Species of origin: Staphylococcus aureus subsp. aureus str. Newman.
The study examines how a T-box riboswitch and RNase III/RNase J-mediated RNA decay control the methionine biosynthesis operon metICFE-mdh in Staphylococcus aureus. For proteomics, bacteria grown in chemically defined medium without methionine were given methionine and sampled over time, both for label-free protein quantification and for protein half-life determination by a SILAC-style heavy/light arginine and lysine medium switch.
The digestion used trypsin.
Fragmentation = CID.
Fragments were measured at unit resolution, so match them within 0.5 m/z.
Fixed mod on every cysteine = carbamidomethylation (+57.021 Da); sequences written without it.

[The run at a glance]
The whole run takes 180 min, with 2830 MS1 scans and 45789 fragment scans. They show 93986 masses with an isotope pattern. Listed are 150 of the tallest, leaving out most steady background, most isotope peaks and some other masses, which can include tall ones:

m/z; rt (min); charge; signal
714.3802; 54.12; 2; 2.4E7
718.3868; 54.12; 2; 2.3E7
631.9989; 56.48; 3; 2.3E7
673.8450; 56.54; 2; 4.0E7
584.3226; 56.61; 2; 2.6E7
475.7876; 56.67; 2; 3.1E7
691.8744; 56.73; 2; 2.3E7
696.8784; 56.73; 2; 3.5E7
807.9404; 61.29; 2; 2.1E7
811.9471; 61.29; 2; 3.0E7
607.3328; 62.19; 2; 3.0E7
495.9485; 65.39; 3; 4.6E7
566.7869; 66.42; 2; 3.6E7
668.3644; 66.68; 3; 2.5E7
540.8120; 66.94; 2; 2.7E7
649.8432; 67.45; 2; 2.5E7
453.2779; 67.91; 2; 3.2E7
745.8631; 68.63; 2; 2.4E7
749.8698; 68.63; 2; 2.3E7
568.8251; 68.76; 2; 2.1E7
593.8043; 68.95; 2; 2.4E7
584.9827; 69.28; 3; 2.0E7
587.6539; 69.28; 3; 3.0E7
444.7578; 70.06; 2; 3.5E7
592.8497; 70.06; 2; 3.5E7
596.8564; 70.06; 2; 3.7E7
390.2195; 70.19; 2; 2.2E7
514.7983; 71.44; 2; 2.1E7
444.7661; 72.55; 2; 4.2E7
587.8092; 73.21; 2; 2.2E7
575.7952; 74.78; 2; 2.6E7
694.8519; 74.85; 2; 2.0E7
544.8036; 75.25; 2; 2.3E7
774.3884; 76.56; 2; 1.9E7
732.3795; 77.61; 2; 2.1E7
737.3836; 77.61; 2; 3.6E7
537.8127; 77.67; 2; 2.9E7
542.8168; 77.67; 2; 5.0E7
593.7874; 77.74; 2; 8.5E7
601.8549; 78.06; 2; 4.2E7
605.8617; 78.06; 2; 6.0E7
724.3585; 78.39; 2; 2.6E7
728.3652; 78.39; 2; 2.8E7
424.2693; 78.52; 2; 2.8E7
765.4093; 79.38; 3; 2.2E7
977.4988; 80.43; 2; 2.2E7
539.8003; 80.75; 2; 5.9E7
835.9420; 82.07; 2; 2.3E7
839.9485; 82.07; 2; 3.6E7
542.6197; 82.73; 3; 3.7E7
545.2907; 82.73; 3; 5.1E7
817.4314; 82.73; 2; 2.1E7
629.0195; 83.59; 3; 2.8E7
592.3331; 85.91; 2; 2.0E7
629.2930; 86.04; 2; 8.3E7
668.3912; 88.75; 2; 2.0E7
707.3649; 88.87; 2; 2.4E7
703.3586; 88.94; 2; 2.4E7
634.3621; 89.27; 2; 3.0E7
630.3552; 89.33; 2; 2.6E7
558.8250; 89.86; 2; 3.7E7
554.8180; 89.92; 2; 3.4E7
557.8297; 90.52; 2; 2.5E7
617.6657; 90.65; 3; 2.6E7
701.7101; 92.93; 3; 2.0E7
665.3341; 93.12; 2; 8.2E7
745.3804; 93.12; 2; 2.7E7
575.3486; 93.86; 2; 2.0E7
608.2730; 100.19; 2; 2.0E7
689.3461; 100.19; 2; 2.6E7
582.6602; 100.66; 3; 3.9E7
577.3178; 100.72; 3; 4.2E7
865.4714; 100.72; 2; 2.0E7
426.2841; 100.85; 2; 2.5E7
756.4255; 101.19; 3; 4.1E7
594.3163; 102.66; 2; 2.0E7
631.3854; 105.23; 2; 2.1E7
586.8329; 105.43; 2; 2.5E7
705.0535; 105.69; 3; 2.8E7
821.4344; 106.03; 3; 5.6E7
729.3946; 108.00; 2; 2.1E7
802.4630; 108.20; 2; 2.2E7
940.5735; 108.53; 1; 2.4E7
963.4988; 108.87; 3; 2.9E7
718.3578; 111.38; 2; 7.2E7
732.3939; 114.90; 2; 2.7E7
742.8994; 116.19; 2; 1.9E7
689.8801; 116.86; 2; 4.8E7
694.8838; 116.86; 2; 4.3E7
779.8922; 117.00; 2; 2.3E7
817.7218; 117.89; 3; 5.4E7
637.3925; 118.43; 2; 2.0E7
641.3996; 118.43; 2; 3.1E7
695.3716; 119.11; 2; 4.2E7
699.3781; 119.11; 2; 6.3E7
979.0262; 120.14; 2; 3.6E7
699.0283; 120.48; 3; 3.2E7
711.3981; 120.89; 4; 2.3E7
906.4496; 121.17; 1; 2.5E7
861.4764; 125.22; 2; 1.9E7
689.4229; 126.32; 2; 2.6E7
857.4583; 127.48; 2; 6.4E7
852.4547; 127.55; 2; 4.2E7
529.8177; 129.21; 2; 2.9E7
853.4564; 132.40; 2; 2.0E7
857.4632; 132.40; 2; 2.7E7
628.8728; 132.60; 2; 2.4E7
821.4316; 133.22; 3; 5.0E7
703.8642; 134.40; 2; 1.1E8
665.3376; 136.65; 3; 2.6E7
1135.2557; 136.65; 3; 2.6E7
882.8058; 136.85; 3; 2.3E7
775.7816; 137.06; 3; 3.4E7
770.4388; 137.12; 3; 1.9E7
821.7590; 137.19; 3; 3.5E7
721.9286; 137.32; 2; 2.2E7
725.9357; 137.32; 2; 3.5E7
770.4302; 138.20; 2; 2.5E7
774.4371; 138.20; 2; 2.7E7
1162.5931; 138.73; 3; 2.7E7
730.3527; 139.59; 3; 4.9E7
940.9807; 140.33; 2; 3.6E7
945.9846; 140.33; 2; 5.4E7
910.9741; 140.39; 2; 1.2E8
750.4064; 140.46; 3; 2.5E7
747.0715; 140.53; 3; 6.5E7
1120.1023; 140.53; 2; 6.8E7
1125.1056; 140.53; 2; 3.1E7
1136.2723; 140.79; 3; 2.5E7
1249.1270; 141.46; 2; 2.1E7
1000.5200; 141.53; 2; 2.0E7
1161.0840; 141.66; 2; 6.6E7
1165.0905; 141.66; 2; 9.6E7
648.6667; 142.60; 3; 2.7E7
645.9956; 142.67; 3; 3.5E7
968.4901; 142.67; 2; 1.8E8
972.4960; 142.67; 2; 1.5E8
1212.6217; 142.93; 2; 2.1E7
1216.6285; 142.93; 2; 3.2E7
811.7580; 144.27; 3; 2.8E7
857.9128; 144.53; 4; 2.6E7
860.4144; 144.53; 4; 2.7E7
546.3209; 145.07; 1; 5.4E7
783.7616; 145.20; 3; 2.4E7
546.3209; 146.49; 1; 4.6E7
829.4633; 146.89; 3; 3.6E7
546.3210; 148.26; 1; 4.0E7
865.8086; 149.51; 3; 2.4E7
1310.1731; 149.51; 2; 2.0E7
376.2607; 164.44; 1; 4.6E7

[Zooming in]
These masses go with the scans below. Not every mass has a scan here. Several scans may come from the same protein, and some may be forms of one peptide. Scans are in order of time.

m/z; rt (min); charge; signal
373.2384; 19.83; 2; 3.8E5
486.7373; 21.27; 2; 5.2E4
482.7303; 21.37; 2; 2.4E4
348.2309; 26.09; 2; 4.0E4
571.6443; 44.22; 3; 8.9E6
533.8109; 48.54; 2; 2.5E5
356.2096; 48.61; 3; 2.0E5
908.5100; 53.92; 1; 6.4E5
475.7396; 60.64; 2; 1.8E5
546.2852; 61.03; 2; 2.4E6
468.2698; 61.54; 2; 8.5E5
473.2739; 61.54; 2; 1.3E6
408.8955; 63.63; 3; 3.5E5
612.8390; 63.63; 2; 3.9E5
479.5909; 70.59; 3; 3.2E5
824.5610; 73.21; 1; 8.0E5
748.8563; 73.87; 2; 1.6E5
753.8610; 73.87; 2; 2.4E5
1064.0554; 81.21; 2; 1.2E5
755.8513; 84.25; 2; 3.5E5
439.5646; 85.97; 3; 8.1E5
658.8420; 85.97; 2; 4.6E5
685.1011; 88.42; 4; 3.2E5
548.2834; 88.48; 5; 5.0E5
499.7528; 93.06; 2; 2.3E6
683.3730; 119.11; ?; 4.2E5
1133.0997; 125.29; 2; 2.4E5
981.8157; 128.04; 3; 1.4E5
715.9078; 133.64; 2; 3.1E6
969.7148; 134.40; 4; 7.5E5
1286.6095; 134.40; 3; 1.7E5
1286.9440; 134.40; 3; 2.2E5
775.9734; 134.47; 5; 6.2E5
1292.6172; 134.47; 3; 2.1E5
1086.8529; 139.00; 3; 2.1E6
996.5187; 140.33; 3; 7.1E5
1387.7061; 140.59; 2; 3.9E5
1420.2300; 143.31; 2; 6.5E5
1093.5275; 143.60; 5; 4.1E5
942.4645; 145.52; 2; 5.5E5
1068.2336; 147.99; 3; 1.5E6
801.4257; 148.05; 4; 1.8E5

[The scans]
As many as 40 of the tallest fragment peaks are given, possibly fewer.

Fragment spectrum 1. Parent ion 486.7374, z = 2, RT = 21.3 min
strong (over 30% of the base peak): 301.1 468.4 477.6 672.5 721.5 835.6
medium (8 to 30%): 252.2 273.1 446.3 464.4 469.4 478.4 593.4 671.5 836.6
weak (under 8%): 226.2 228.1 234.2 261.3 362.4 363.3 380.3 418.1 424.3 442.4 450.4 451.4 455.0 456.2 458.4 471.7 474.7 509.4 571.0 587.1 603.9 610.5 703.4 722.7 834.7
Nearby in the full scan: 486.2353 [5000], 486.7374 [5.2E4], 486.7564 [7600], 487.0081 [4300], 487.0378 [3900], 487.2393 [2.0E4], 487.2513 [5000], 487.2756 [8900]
Labelled peaks: 672.5: y5, 835.6: y6, 477.6: precursor-H2O^2, 301.1: b2, 721.5: b5, 273.1: a2, 252.2: y2, 464.4: b3, 593.4: b4, 446.3: b3-H2O, 836.6: y6 13C, 362.4: y3-H2O, 509.4: y4, 234.2: y2-H2O, 380.3: y3, 703.4: b5-H2O
Proposed peptide: HYYEQPK(+8) (0.99)
Source protein: Coproporphyrin III ferrochelatase (cpfC, P64124)

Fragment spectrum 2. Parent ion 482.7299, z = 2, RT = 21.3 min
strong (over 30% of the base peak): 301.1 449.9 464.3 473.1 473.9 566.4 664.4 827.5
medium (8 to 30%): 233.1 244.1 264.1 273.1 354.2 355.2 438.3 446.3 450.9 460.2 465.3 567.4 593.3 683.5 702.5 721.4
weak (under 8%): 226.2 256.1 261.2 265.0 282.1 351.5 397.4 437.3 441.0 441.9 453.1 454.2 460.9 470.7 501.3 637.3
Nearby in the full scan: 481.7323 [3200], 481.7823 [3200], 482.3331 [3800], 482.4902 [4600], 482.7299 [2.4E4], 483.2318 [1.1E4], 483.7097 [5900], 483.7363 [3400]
Relative to scan 1, the neutral mass is about 8.01 Da lighter. Shared peaks include scan 1's b2, b3, b4 and b5. Moved by the same mass: that scan's y2 to 244.1, y4 to 501.3, y5 to 664.4, y6 to 827.5.
Labelled peaks: 664.4: y5, 473.9: precursor-H2O^2, 464.3: b3, 827.5: y6, 301.1: b2, 721.4: b5, 465.3: b3 13C, 273.1: a2, 354.2: y3-H2O, 244.1: y2, 593.3: b4, 446.3: b3-H2O, 501.3: y4, 226.2: y2-H2O
Proposed peptide: HYYEQPK (0.99)
Source protein: Coproporphyrin III ferrochelatase (cpfC, P64124)

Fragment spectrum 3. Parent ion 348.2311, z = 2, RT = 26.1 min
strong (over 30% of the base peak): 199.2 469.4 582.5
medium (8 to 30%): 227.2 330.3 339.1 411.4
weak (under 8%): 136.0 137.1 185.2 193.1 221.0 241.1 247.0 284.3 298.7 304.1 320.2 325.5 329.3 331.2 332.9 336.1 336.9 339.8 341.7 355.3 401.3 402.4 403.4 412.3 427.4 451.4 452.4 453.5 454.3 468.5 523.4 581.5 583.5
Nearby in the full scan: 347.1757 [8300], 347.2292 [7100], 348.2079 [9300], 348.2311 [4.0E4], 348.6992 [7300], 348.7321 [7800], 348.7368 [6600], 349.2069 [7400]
Labelled peaks: 469.4: y5, 582.5: y6, 199.2: a2, 227.2: b2, 339.1: precursor-H2O^2, 451.4: y5-H2O, 355.3: y3, 583.5: y6 13C
Proposed peptide: IIGGVTK(+8) (0.98)
Source protein: a variant or close relative of Capsular polysaccharide biosynthesis protein CapO (capO, A0A0H3K6C8)

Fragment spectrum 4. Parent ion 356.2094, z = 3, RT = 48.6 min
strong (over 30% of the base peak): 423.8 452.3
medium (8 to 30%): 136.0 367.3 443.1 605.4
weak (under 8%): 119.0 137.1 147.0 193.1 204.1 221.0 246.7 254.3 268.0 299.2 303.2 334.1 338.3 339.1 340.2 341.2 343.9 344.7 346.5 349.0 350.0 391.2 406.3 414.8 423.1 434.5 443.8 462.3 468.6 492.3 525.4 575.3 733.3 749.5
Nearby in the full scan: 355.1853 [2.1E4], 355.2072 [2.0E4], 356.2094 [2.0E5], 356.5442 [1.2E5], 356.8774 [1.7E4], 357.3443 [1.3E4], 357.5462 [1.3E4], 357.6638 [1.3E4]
Labelled peaks: 452.3: y8^2, 423.8: y7^2, 136.0: Y immonium, 443.1: y8-H2O^2, 367.3: y6^2, 605.4: y5, 221.0: b2, 492.3: y4, 391.2: y3, 303.2: y5^2, 733.3: y6, 334.1: b3, 462.3: b4, 575.3: b5, 193.1: a2
Proposed peptide: YGIQLTHVK(+8) (0.99)
Source protein: Coproporphyrin III ferrochelatase (cpfC, P64124)

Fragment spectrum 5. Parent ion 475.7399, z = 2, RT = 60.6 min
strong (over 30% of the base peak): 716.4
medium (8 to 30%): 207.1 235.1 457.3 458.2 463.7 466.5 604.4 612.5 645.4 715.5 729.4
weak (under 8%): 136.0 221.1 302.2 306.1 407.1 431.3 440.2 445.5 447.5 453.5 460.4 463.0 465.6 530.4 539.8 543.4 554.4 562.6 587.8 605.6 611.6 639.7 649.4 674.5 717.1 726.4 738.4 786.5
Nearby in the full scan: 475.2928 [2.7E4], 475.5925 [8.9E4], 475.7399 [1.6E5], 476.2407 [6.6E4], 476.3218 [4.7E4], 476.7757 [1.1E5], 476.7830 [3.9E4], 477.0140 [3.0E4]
Labelled peaks: 716.4: y6, 207.1: a2, 235.1: b2, 645.4: y5, 440.2: y7^2, 431.3: y3, 530.4: y4, 136.0: Y immonium, 306.1: b3, 649.4: b6, 302.2: y2
Proposed peptide: AYADVEFK(+8) (0.99)
Source protein: Coproporphyrin III ferrochelatase (cpfC, P64124)

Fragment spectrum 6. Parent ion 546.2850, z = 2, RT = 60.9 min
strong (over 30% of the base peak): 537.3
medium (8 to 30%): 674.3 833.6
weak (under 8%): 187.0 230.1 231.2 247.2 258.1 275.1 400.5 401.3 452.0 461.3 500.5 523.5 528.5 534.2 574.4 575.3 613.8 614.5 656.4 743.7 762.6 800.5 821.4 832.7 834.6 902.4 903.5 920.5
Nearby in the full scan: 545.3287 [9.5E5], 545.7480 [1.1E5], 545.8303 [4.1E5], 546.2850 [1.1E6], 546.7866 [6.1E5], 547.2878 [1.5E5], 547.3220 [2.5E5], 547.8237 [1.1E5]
Labelled peaks: 537.3: precursor-H2O^2, 674.3: b6-NH3, 401.3: y3, 800.5: y7, 614.5: y5, 920.5: b8-NH3, 821.4: b7-NH3, 500.5: y4
Proposed peptide: QYGENVFVK(+8) (0.99)
Source protein: Transaldolase (NWMN_1672, A0A0H3K955)

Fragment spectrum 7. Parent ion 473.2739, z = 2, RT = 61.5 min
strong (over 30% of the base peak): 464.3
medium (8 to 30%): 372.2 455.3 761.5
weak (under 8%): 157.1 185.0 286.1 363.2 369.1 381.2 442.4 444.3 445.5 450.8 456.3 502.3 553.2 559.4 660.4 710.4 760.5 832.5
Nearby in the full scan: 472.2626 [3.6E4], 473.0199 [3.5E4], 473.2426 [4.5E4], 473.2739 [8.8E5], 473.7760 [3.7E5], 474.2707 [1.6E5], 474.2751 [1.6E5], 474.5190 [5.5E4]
Labelled peaks: 464.3: precursor-H2O^2, 761.5: y7 or b8, 372.2: y7-H2O^2, 559.4: y5, 381.2: y7^2, 660.4: y6, 369.1: b4-H2O, 502.3: y4, 444.3: b5
Proposed peptide: LATTGGFLR(+10) (0.99)
Source protein: Uncharacterized protein (NWMN_0447, A0A0H3K740)

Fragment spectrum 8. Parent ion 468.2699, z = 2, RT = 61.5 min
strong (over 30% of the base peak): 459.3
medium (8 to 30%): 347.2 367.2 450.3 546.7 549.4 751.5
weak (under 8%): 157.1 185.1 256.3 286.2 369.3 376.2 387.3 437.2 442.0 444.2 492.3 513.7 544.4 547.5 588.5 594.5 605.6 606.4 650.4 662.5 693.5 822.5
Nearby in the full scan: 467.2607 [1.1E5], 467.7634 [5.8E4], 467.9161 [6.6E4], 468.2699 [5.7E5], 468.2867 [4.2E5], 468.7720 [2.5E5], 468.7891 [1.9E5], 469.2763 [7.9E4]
Relative to scan 7, this peptide measures about 10.01 Da lighter. Moved by the same mass, divided by the ion's charge: scan 7's y4 to 492.3, y5 to 549.4, y6 to 650.4, y7^2 to 376.2.
Labelled peaks: 459.3: precursor-H2O^2, 751.5: y7, 367.2: y7-H2O^2, 549.4: y5, 650.4: y6, 376.2: y7^2, 369.3: b4-H2O, 185.1: b2, 492.3: y4, 286.2: b3, 387.3: b4
Proposed peptide: LATTGGFLR (0.99)
Source protein: Uncharacterized protein (NWMN_0447, A0A0H3K740)

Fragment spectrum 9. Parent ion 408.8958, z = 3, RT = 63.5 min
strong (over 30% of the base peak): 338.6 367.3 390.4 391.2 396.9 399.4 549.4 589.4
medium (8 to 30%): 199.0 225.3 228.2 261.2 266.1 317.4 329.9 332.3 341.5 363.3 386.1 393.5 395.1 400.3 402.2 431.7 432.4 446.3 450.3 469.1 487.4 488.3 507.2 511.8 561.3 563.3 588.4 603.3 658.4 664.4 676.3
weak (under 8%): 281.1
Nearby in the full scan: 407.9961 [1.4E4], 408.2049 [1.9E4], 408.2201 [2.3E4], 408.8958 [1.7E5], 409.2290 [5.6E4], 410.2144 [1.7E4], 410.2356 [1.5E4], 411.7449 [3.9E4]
Labelled peaks: 390.4: b7^2, 338.6: y5^2, 549.4: b5, 561.3: y4, 676.3: y5, 332.3: y2, 363.3: b3, 450.3: b4, 431.7: y7^2, 488.3: y8^2, 446.3: y3, 511.8: b9-H2O^2, 664.4: b6, 281.1: y4^2
Proposed peptide: K(+8)LISVDDNFR(+10) (0.99)
Source protein: Signal transduction protein TRAP (traP, Q7A2Q4)

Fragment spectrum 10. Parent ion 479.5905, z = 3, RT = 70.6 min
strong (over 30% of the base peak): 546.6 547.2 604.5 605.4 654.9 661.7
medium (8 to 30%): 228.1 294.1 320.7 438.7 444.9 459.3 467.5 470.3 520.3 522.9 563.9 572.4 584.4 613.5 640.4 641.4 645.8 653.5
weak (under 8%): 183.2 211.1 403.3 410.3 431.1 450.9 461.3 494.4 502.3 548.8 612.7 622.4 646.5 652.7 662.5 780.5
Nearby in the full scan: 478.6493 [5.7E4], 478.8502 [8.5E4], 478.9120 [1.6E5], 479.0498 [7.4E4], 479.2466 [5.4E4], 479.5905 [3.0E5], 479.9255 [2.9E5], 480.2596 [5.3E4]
Labelled peaks: 654.9: y10^2, 572.4: b9^2, 520.3: y4, 294.1: y2, 470.3: b4, 228.1: b2, 459.3: b7^2, 645.8: b10^2 or y10-H2O^2, 502.3: y4-H2O, 548.8: y8^2, 211.1: b2-NH3, 780.5: b6
Proposed peptide: KVLEFYHPEFK (0.99)
Source protein: UPF0473 protein NWMN_1516 (NWMN_1516, A6QHF6)

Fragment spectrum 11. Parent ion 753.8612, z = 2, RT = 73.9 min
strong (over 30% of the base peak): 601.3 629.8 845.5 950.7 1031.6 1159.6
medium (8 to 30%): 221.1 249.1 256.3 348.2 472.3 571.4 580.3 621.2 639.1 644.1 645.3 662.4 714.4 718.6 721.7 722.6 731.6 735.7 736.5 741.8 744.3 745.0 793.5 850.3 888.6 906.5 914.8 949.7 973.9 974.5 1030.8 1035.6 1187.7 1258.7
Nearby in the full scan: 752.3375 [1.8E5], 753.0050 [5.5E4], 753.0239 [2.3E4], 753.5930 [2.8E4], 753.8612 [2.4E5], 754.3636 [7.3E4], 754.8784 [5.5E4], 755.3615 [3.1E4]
Labelled peaks: 1031.6: y9, 629.8: y11^2, 601.3: y5, 845.5: y7, 1159.6: y10, 906.5: b8, 714.4: y6, 745.0: precursor-H2O^2, 974.5: y8, 472.3: y4, 1258.7: y11, 662.4: b6, 1035.6: b9, 580.3: y10^2, 221.1: a2, 249.1: b2, 256.3: y2, 888.6: b8-H2O, 793.5: b7, 645.3: b6-NH3, 348.2: b3
Proposed peptide: TFVQGEMIETDAR(+10) (0.99)
Source protein: Capsular polysaccharide biosynthesis protein CapO (capO, A0A0H3K6C8)

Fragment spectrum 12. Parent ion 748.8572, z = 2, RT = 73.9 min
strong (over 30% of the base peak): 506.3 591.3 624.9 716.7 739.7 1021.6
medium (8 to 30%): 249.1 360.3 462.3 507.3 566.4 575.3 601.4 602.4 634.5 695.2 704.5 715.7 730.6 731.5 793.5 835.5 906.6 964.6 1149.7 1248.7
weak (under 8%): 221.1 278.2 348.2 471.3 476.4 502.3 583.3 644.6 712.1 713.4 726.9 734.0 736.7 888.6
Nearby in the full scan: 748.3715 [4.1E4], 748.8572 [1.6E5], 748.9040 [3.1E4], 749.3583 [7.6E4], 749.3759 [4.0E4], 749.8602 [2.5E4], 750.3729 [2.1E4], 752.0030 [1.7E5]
Compared with scan 11, the neutral mass is about 10.01 Da lighter. Shared peaks include that scan's b2, b3, b7 and b8. Moved by the same mass: scan 11's y4 to 462.3, y5 to 591.3, y6 to 704.5, y7 to 835.5, y8 to 964.6.
Labelled peaks: 1021.6: y9, 624.9: y11^2, 591.3: y5, 739.7: precursor-H2O^2, 835.5: y7, 1149.7: y10, 704.5: y6, 1248.7: y11, 906.6: b8, 964.6: y8, 249.1: b2, 575.3: y10^2, 566.4: y10-H2O^2, 462.3: y4, 793.5: b7, 348.2: b3, 888.6: b8-H2O, 644.6: b6-H2O, 221.1: a2, 502.3: y9-H2O^2, 476.4: b4
Proposed peptide: TFVQGEMIETDAR (0.99)
Source protein: Capsular polysaccharide biosynthesis protein CapO (capO, A0A0H3K6C8)

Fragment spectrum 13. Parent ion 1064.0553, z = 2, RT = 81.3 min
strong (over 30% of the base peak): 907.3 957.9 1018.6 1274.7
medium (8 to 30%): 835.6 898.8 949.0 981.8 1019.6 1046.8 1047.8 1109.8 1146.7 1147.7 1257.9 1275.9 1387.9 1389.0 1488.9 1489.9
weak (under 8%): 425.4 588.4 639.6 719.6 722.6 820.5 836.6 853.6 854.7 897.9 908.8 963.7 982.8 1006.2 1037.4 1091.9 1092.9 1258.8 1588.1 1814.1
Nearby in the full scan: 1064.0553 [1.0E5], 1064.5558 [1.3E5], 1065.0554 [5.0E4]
Labelled peaks: 907.3: y16^2, 1018.6: y9, 957.9: y17^2, 1274.7: y11, 1489.9: y13 13C, 1146.7: y10, 1488.9: y13, 1019.6: y9 13C, 1275.9: y11 13C, 835.6: b8-H2O, 1387.9: y12, 1389.0: y12 13C, 1109.8: b10, 1147.7: y10 13C, 981.8: b9, 1257.9: y11-NH3, 719.6: y6, 1258.8: y11-NH3 13C, 425.4: y4, 1091.9: b10-H2O, 1588.1: y14, 639.6: b6, 588.4: y5, 853.6: b8, 820.5: y7, 963.7: b9-H2O, 982.8: b9 13C, 722.6: b7-H2O
Proposed peptide: VNTPQVTIQQPTTMYGVNK(+8) (0.99)
Source protein: Uncharacterized epimerase/dehydratase SAV0553 (SAV0553, Q99W56)

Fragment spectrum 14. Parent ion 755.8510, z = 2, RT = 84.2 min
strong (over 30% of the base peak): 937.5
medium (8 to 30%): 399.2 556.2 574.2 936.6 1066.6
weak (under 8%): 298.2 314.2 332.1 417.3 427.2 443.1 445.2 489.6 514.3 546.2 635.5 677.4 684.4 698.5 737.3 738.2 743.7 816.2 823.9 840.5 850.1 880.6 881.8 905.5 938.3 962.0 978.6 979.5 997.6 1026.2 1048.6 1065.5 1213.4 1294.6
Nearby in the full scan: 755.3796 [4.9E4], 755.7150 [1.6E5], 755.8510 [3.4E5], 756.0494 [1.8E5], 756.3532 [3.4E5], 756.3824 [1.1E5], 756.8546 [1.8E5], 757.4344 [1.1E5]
Labelled peaks: 937.5: y7, 1066.6: y8, 574.2: b5, 556.2: b5-H2O, 427.2: b4-H2O, 514.3: y4, 677.4: y5, 445.2: b4, 546.2: a5, 1048.6: y8-H2O, 298.2: y2, 417.3: a4, 997.6: b8, 314.2: b3-H2O, 938.3: y7 13C
Proposed peptide: ESDIEPYYTDIR(+10) (0.99)
Source protein: Coproporphyrin III ferrochelatase (cpfC, P64124)

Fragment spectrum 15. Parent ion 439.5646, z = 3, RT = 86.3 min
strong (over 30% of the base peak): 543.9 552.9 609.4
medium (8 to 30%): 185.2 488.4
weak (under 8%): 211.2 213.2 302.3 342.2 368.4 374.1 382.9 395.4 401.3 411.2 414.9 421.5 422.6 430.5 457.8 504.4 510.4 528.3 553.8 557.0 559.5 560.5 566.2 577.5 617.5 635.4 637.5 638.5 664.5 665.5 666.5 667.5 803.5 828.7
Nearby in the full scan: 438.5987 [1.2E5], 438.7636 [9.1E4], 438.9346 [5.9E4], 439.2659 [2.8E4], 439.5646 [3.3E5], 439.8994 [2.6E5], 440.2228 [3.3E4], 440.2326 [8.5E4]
Labelled peaks: 552.9: y8^2, 543.9: y8-H2O^2, 609.4: y9^2, 185.2: a2, 488.4: y7^2, 213.2: b2, 528.3: y4, 395.4: b6^2, 510.4: y4-H2O, 665.5: y5, 414.9: y6^2
Proposed peptide: VLEFYHPEFK(+8) (0.99)
Source protein: UPF0473 protein NWMN_1516 (NWMN_1516, A6QHF6)

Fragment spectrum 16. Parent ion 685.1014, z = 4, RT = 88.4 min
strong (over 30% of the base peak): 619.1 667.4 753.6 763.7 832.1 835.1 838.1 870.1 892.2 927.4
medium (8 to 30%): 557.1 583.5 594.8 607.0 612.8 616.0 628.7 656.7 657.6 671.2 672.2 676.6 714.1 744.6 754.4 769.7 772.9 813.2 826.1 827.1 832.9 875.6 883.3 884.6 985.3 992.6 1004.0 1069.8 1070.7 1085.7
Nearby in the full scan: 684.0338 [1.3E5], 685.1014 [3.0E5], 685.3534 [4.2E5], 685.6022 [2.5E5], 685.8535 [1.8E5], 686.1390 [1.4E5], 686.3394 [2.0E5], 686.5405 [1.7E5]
Labelled peaks: 838.1: y21^3, 753.6: y12^2, 835.1: y13^2, 892.2: y14^2, 619.1: y15^3, 927.4: y15^2, 985.3: y16^2, 884.6: b8, 656.7: b6, 769.7: b7, 992.6: y8, 1069.8: b10
Proposed peptide: LLDKGEIDANYFQHTPYLNTEKK (0.99)
Source protein: Lipoprotein (NWMN_0782, A0A0H3K6X5)

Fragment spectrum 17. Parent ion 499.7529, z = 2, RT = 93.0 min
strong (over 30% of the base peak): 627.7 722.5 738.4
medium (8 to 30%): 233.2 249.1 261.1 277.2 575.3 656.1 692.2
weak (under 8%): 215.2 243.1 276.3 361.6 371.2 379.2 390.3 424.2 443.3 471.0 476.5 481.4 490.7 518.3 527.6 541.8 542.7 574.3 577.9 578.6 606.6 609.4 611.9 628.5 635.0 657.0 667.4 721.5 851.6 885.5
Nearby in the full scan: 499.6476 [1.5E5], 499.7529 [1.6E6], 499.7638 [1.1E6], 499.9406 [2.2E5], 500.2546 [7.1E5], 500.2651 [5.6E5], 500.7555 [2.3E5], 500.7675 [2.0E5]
Labelled peaks: 722.5: y6, 249.1: a2, 277.2: b2, 575.3: y5, 424.2: b3, 885.5: y7, 518.3: y4, 490.7: precursor-H2O^2, 371.2: y3, 361.6: y6^2, 481.4: b4
Proposed peptide: IYFGFADR(+10) (0.99)
Source protein: Signal transduction protein TRAP (traP, Q7A2Q4)

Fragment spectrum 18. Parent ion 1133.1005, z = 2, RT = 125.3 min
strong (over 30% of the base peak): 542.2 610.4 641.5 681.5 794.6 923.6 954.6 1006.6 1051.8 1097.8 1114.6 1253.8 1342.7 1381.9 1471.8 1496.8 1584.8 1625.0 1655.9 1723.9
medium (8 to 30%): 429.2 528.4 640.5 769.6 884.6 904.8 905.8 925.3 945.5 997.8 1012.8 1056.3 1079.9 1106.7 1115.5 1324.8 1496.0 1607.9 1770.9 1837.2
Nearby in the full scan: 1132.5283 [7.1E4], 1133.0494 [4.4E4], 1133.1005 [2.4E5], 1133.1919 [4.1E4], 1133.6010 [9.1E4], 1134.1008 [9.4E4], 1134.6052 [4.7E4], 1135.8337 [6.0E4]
Labelled peaks: 1723.9: y15, 1496.8: y13, 1625.0: y14, 1253.8: y11, 923.6: y8, 681.5: y6, 1471.8: b13, 610.4: y5, 1584.8: b14, 1655.9: b15, 1381.9: y12, 542.2: b5, 1051.8: y9, 641.5: b6, 954.6: y17^2, 794.6: y7, 1342.7: b12, 1837.2: y16, 429.2: b4, 1012.8: b9, 1607.9: y14-NH3, 884.6: b8, 945.5: y17-H2O^2, 1770.9: b16, 1324.8: b12-H2O, 769.6: b7
Proposed peptide: MIIAIVQDQDSQELADQLVK(+8) (0.99)
Source protein: Uncharacterized protein (NWMN_0447, A0A0H3K740)

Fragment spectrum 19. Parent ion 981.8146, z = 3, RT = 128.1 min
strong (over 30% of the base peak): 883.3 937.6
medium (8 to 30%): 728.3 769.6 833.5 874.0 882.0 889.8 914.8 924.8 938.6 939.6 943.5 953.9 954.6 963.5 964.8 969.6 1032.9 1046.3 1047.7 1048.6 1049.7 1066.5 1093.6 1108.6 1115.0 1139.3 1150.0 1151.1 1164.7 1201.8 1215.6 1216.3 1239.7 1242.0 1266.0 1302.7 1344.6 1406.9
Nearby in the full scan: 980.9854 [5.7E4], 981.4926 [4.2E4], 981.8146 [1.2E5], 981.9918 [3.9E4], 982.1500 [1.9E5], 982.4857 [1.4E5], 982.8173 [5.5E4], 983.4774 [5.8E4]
Labelled peaks: 937.6: y7, 883.3: b16^2, 939.6: b17^2, 953.9: y15^2, 1066.5: y8, 1406.9: y24^2, 938.6: y7 13C, 1032.9: y17^2, 1150.0: y19^2, 1115.0: y18^2, 1215.6: y20^2 or b21^2, 1266.0: b22^2
Proposed peptide: MGLLVMAYGTPYK(+8)ESDIEPYYTDIR(+10) (0.90)
Source protein: Coproporphyrin III ferrochelatase (cpfC, P64124)

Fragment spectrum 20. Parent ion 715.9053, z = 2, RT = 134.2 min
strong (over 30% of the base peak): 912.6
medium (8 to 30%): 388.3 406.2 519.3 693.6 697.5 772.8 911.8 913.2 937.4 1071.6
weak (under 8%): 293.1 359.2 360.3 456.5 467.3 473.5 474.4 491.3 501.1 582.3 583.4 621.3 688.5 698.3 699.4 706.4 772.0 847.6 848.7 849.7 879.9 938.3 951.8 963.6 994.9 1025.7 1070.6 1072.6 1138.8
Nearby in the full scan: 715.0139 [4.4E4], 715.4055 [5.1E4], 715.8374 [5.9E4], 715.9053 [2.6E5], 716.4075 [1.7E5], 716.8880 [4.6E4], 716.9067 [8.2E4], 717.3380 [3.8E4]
Labelled peaks: 912.6: y8, 406.2: b3, 388.3: b3-H2O, 519.3: b4, 1025.7: y9, 963.6: b8, 1138.8: y10, 293.1: b2, 491.3: a4
Proposed peptide: EYLIPYIADVVK(+8) (0.65)
Source protein: Ribosome maturation factor RimM (rimM, A6QGD9), if the peptide is right

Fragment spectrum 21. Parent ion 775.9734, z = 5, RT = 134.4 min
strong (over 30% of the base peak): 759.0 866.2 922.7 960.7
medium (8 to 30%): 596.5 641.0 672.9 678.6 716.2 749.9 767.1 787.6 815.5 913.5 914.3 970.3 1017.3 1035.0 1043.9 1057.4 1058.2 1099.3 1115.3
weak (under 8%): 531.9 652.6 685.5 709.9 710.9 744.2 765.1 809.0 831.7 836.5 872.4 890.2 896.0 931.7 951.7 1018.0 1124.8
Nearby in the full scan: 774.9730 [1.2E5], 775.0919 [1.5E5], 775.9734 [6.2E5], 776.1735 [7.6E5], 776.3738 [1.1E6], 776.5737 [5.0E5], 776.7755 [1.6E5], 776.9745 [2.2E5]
Labelled peaks: 759.0: y12^2, 866.2: y14^2, 960.7: b16^2, 922.7: y15^2, 815.5: y13^2, 1017.3: b17^2, 596.5: b10^2, 1043.9: y17^2, 716.2: b18^3 or b6-H2O, 767.1: b13^2, 787.6: b20^3, 1115.3: b19-H2O^2, 531.9: b9^2, 685.5: y11^2, 709.9: b12^2
Proposed peptide: TEHNHDSQLEINNEEELLTLFDEEGNEVLYR(+10)K(+8) (0.90)
Source protein: UPF0473 protein NWMN_1516 (NWMN_1516, A6QHF6)

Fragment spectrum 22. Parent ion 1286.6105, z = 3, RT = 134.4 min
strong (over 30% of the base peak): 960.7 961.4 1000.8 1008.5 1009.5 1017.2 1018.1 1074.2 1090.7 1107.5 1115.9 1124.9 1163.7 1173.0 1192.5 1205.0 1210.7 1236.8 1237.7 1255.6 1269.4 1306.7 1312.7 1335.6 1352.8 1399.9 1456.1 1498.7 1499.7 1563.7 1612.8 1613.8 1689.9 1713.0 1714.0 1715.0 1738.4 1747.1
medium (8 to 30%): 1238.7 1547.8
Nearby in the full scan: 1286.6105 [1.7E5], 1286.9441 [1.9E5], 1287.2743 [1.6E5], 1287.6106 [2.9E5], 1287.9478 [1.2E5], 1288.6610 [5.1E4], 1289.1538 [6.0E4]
Labelled peaks: 1498.7: y12, 1107.5: y9, 1017.2: b17^2, 1236.8: y10, 960.7: b16^2 or b24^3, 1237.7: y10 13C, 1163.7: y19^2, 1713.0: y14
Proposed peptide: TEHNHDSQLEINNEEELLTLFDEEGNEVLYRK (0.60)
Source protein: UPF0473 protein NWMN_1516 (NWMN_1516, A6QHF6), if the peptide is right

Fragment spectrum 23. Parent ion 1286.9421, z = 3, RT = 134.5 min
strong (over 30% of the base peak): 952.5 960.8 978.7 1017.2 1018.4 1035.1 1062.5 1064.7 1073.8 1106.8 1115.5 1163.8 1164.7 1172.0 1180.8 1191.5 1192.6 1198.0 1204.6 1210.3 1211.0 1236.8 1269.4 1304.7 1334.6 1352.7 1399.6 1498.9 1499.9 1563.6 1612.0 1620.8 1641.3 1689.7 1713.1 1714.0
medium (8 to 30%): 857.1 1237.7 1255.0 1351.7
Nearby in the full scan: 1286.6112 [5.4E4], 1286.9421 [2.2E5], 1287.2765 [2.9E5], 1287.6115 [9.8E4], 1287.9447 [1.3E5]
Labelled peaks: 1236.8: y10, 1498.9: y12, 1612.0: y13, 1563.6: y26^2, 1689.7: y28^2, 1304.7: b11, 1713.1: y14, 1163.8: y19^2, 1399.6: y23^2, 978.7: y8, 1620.8: y27^2, 1237.7: y10 13C, 857.1: y14^2, 1351.7: y11, 1255.0: b21^2
Proposed peptide: TEHNHDSQLEINN(deam)EEELLTLFDEEGNEVLYRK (0.60); else TEHNHDSQLEIN(deam)NEEELLTLFDEEGNEVLYRK (0.15)
The doubt is over which residue is modified.
Source protein: UPF0473 protein NWMN_1516 (NWMN_1516, A6QHF6), if the peptide is right

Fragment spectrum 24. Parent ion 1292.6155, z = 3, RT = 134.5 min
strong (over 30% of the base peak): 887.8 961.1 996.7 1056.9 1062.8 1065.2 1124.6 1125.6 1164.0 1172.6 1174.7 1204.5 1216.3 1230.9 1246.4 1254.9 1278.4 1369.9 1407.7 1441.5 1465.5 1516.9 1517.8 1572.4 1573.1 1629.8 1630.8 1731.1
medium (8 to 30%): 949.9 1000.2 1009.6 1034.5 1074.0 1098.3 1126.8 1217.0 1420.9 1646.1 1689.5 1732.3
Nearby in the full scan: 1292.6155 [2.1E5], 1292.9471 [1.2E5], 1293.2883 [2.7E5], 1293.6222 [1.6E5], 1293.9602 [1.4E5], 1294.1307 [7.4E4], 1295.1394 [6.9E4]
Labelled peaks: 1516.9: y12, 1517.8: y12 13C, 1254.9: y10, 1216.3: y30^3, 1172.6: y19^2, 1731.1: y14, 1369.9: y11, 1407.7: y23^2, 996.7: y8, 1074.0: b18^2
Proposed peptide: TEHNHDSQLEINNEEELLTLFDEEGNEVLYR(+10)K(+8) (0.90)
Source protein: UPF0473 protein NWMN_1516 (NWMN_1516, A6QHF6)

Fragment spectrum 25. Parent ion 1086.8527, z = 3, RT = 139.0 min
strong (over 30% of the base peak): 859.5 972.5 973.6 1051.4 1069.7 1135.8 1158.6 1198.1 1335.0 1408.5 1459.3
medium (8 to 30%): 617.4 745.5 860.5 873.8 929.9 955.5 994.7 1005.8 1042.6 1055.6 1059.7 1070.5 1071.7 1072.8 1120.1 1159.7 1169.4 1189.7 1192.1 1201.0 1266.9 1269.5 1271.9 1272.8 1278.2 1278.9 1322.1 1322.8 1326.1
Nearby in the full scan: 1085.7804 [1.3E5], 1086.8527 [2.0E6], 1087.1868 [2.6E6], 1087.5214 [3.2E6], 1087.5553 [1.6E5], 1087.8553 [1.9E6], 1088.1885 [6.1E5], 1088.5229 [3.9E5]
Labelled peaks: 972.5: y8, 859.5: y7, 1158.6: y10, 1051.4: b19^2, 973.6: y8 13C, 1322.1: b24^2, 745.5: y6, 860.5: y7 13C, 1271.9: y11, 994.7: b18^2, 1071.7: y9, 617.4: y5, 1169.4: y20^2, 1159.7: y10 13C, 1272.8: y11 13C, 873.8: b16^2, 1201.0: b22^2, 955.5: y8-NH3
Proposed peptide: AGNTTFLCGVNDDR(+10)VDEILSVINQTCGNR(+10) (0.90)
Source protein: Uncharacterized protein (NWMN_0447, A0A0H3K740)

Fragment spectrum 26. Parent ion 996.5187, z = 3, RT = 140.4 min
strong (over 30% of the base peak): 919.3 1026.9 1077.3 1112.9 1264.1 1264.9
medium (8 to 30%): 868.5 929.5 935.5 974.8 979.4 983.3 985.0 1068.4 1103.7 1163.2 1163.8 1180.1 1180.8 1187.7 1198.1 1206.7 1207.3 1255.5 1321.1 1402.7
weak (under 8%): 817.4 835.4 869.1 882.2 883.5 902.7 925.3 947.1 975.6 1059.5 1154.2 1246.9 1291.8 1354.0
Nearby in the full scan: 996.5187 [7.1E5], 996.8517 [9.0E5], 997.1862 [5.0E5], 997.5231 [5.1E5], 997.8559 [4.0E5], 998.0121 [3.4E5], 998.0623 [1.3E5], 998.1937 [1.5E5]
Labelled peaks: 1077.3: y18^2, 1112.9: y19^2, 1026.9: y17^2, 919.3: y15^2, 1264.1: y22^2, 1206.7: y21^2, 983.3: y16^2, 1321.1: y23^2, 1163.2: y20^2, 868.5: y14^2, 1103.7: y19-H2O^2, 935.5: y24^3, 1180.1: b22^2, 1154.2: y20-H2O^2, 835.4: b8, 817.4: b8-H2O
Proposed peptide: LAYLDSTATSQTPVQVLNVLEDYYKR (0.90)
Source protein: a variant or close relative of Probable cysteine desulfurase (csd, P63518)

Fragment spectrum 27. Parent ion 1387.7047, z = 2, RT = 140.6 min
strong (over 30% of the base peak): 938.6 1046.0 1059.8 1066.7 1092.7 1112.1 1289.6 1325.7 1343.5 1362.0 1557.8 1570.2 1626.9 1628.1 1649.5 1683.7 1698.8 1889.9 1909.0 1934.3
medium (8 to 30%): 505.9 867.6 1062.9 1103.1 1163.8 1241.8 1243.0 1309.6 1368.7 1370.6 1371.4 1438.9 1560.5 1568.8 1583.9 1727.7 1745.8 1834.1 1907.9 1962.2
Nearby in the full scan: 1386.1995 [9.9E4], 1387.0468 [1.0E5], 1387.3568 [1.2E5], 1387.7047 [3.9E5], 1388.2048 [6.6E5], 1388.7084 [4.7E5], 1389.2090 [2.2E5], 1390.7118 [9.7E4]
Labelled peaks: 1112.1: y23^2, 1570.2: y15, 1626.9: y16, 1059.8: b10-H2O, 938.6: y9, 1241.8: y25^2, 867.6: b8, 1907.9: y19
Proposed peptide: YEFIGGLSPLAGTTDDQADALVSALNK(+8) (0.60)
Source protein: Coproporphyrin III ferrochelatase (cpfC, P64124), if the peptide is right

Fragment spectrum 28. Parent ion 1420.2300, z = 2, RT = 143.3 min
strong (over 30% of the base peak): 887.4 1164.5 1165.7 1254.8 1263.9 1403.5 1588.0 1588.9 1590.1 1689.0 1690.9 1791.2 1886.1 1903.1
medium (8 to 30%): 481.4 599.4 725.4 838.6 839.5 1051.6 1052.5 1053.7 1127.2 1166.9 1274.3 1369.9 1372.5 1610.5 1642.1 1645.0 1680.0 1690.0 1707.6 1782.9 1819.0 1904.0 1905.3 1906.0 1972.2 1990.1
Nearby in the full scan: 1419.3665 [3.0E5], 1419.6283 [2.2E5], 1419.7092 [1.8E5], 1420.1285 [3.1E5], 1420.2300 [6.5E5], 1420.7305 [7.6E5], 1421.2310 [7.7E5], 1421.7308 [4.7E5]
Labelled peaks: 1588.0: y13, 1903.1: b18, 1164.5: y9, 1263.9: y10, 1689.0: y14, 1690.0: y14 13C, 1051.6: y8, 838.6: y6, 481.4: y3, 1052.5: y8 13C, 725.4: y5, 1904.0: b18 13C
Proposed peptide: LAYLDSTATSQTPVQVLNVLEDYYK(+8) (0.90)
Source protein: a variant or close relative of Probable cysteine desulfurase (csd, P63518)

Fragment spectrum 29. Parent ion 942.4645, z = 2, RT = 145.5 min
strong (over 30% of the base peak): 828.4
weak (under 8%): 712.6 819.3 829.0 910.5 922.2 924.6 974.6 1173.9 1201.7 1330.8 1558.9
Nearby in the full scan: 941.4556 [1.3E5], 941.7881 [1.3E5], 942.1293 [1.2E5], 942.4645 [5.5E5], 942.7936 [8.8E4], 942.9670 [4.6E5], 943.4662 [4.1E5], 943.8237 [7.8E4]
Labelled peaks: 828.4: y14^2, 819.3: y14-H2O^2, 1558.9: y13, 910.5: b8, 1201.7: y10, 712.6: y6, 1330.8: y11
Proposed peptide: DLPPMEQVFDTLDLDK(+8) (0.90)
Source protein: NERD domain-containing protein (NWMN_1679, A0A0H3K8W5)

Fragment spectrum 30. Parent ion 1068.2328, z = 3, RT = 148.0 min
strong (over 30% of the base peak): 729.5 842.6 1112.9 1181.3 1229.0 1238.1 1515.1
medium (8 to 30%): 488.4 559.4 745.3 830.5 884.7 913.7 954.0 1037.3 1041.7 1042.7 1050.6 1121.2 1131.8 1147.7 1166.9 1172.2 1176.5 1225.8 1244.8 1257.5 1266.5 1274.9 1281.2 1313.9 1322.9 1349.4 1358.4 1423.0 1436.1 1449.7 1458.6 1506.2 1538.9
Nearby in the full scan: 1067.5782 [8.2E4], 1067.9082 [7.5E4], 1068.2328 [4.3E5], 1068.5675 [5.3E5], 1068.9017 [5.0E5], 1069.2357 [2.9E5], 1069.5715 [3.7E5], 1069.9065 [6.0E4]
Labelled peaks: 1515.1: b29^2, 729.5: y7, 1238.1: b23^2, 842.6: y8, 1181.3: b22^2, 1112.9: y11, 1229.0: b23-H2O^2, 1041.7: y10, 1358.4: b26^2, 1172.2: b22-H2O^2, 1313.9: b25-H2O^2, 1037.3: b19-H2O^2, 1349.4: b26-H2O^2, 1458.6: b28^2, 1436.1: y14, 1274.9: y25-H2O^2, 1423.0: b27^2, 1257.5: b24-H2O^2, 913.7: y9, 1042.7: y10 13C, 884.7: b16^2, 1266.5: b24^2, 1225.8: y12, 488.4: y4, 559.4: y5, 1322.9: b25^2, 1538.9: b13, 1244.8: b11-H2O
Proposed peptide: YDATWADLPTKFEAGTPLIAQAIGLAEAIR (0.90)
Source protein: Probable cysteine desulfurase (csd, P63518)

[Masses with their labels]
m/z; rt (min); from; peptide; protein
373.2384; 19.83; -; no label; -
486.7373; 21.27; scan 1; HYYEQPK(+8); cpfC
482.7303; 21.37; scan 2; HYYEQPK; cpfC
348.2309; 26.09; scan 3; IIGGVTK(+8); a variant or close relative of capO
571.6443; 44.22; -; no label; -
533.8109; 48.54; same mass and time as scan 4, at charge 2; YGIQLTHVK(+8); cpfC
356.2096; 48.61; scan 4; YGIQLTHVK(+8); cpfC
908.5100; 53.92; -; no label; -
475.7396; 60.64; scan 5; AYADVEFK(+8); cpfC
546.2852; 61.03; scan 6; QYGENVFVK(+8); Transaldolase (A0A0H3K955)
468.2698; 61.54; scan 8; LATTGGFLR; Uncharacterized protein (A0A0H3K740)
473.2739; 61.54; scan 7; LATTGGFLR(+10); Uncharacterized protein (A0A0H3K740)
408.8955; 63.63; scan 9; K(+8)LISVDDNFR(+10); traP
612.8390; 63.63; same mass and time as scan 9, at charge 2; K(+8)LISVDDNFR(+10); traP
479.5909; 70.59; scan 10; KVLEFYHPEFK; NWMN_1516
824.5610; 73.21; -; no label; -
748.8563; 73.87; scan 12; TFVQGEMIETDAR; capO
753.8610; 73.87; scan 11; TFVQGEMIETDAR(+10); capO
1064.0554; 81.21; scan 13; VNTPQVTIQQPTTMYGVNK(+8); SAV0553
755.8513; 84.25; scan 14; ESDIEPYYTDIR(+10); cpfC
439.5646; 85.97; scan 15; VLEFYHPEFK(+8); NWMN_1516
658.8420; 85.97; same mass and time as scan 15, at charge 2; VLEFYHPEFK(+8); NWMN_1516
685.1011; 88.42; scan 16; LLDKGEIDANYFQHTPYLNTEKK; Lipoprotein (A0A0H3K6X5)
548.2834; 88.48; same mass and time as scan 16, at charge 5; LLDKGEIDANYFQHTPYLNTEKK; Lipoprotein (A0A0H3K6X5)
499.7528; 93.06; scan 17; IYFGFADR(+10); traP
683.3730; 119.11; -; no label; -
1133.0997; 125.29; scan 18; MIIAIVQDQDSQELADQLVK(+8); Uncharacterized protein (A0A0H3K740)
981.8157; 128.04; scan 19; MGLLVMAYGTPYK(+8)ESDIEPYYTDIR(+10); cpfC
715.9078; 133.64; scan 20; EYLIPYIADVVK(+8) (uncertain); rimM, if the peptide is right
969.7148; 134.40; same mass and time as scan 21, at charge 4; TEHNHDSQLEINNEEELLTLFDEEGNEVLYR(+10)K(+8); NWMN_1516
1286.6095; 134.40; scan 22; TEHNHDSQLEINNEEELLTLFDEEGNEVLYRK (uncertain); NWMN_1516, if the peptide is right
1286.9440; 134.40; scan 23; TEHNHDSQLEINN(deam)EEELLTLFDEEGNEVLYRK (uncertain); NWMN_1516, if the peptide is right
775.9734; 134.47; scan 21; TEHNHDSQLEINNEEELLTLFDEEGNEVLYR(+10)K(+8); NWMN_1516
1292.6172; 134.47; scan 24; TEHNHDSQLEINNEEELLTLFDEEGNEVLYR(+10)K(+8); NWMN_1516
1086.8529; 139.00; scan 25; AGNTTFLCGVNDDR(+10)VDEILSVINQTCGNR(+10); Uncharacterized protein (A0A0H3K740)
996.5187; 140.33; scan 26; LAYLDSTATSQTPVQVLNVLEDYYKR; a variant or close relative of csd
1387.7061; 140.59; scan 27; YEFIGGLSPLAGTTDDQADALVSALNK(+8) (uncertain); cpfC, if the peptide is right
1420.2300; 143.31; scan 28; LAYLDSTATSQTPVQVLNVLEDYYK(+8); a variant or close relative of csd
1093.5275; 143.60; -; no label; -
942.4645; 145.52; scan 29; DLPPMEQVFDTLDLDK(+8); NERD domain-containing protein (A0A0H3K8W5)
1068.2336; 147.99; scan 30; YDATWADLPTKFEAGTPLIAQAIGLAEAIR; csd
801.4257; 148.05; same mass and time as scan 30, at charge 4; YDATWADLPTKFEAGTPLIAQAIGLAEAIR; csd

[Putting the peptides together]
- Scans 1, 2, 4, 5, 14 and 19: 5 peptides of Coproporphyrin III ferrochelatase (cpfC, P64124). These scans cover residues 5-29, 73-80 and 135-150 of its 307 residues. Scan 27 may belong here too.
- Scans 3, 11 and 12: 2 peptides of Capsular polysaccharide biosynthesis protein CapO (capO, A0A0H3K6C8) or of its close relatives.
- Scans 7, 8, 18 and 25: 3 peptides of Uncharacterized protein (NWMN_0447, A0A0H3K740). These scans cover residues 3-22 and 30-67 of its 109 residues.
- Scans 9 and 17: 2 peptides of Signal transduction protein TRAP (traP, Q7A2Q4). These scans cover residues 86-95 and 116-123 of its 167 residues.
- Scans 10, 15, 21 and 24: 3 peptides of UPF0473 protein NWMN_1516 (NWMN_1516, A6QHF6). These scans cover residues 2-43 of its 102 residues. Scans 22 and 23 may belong here too.
- Scans 26, 28 and 30: 3 peptides of Probable cysteine desulfurase (csd, P63518) or of its close relatives.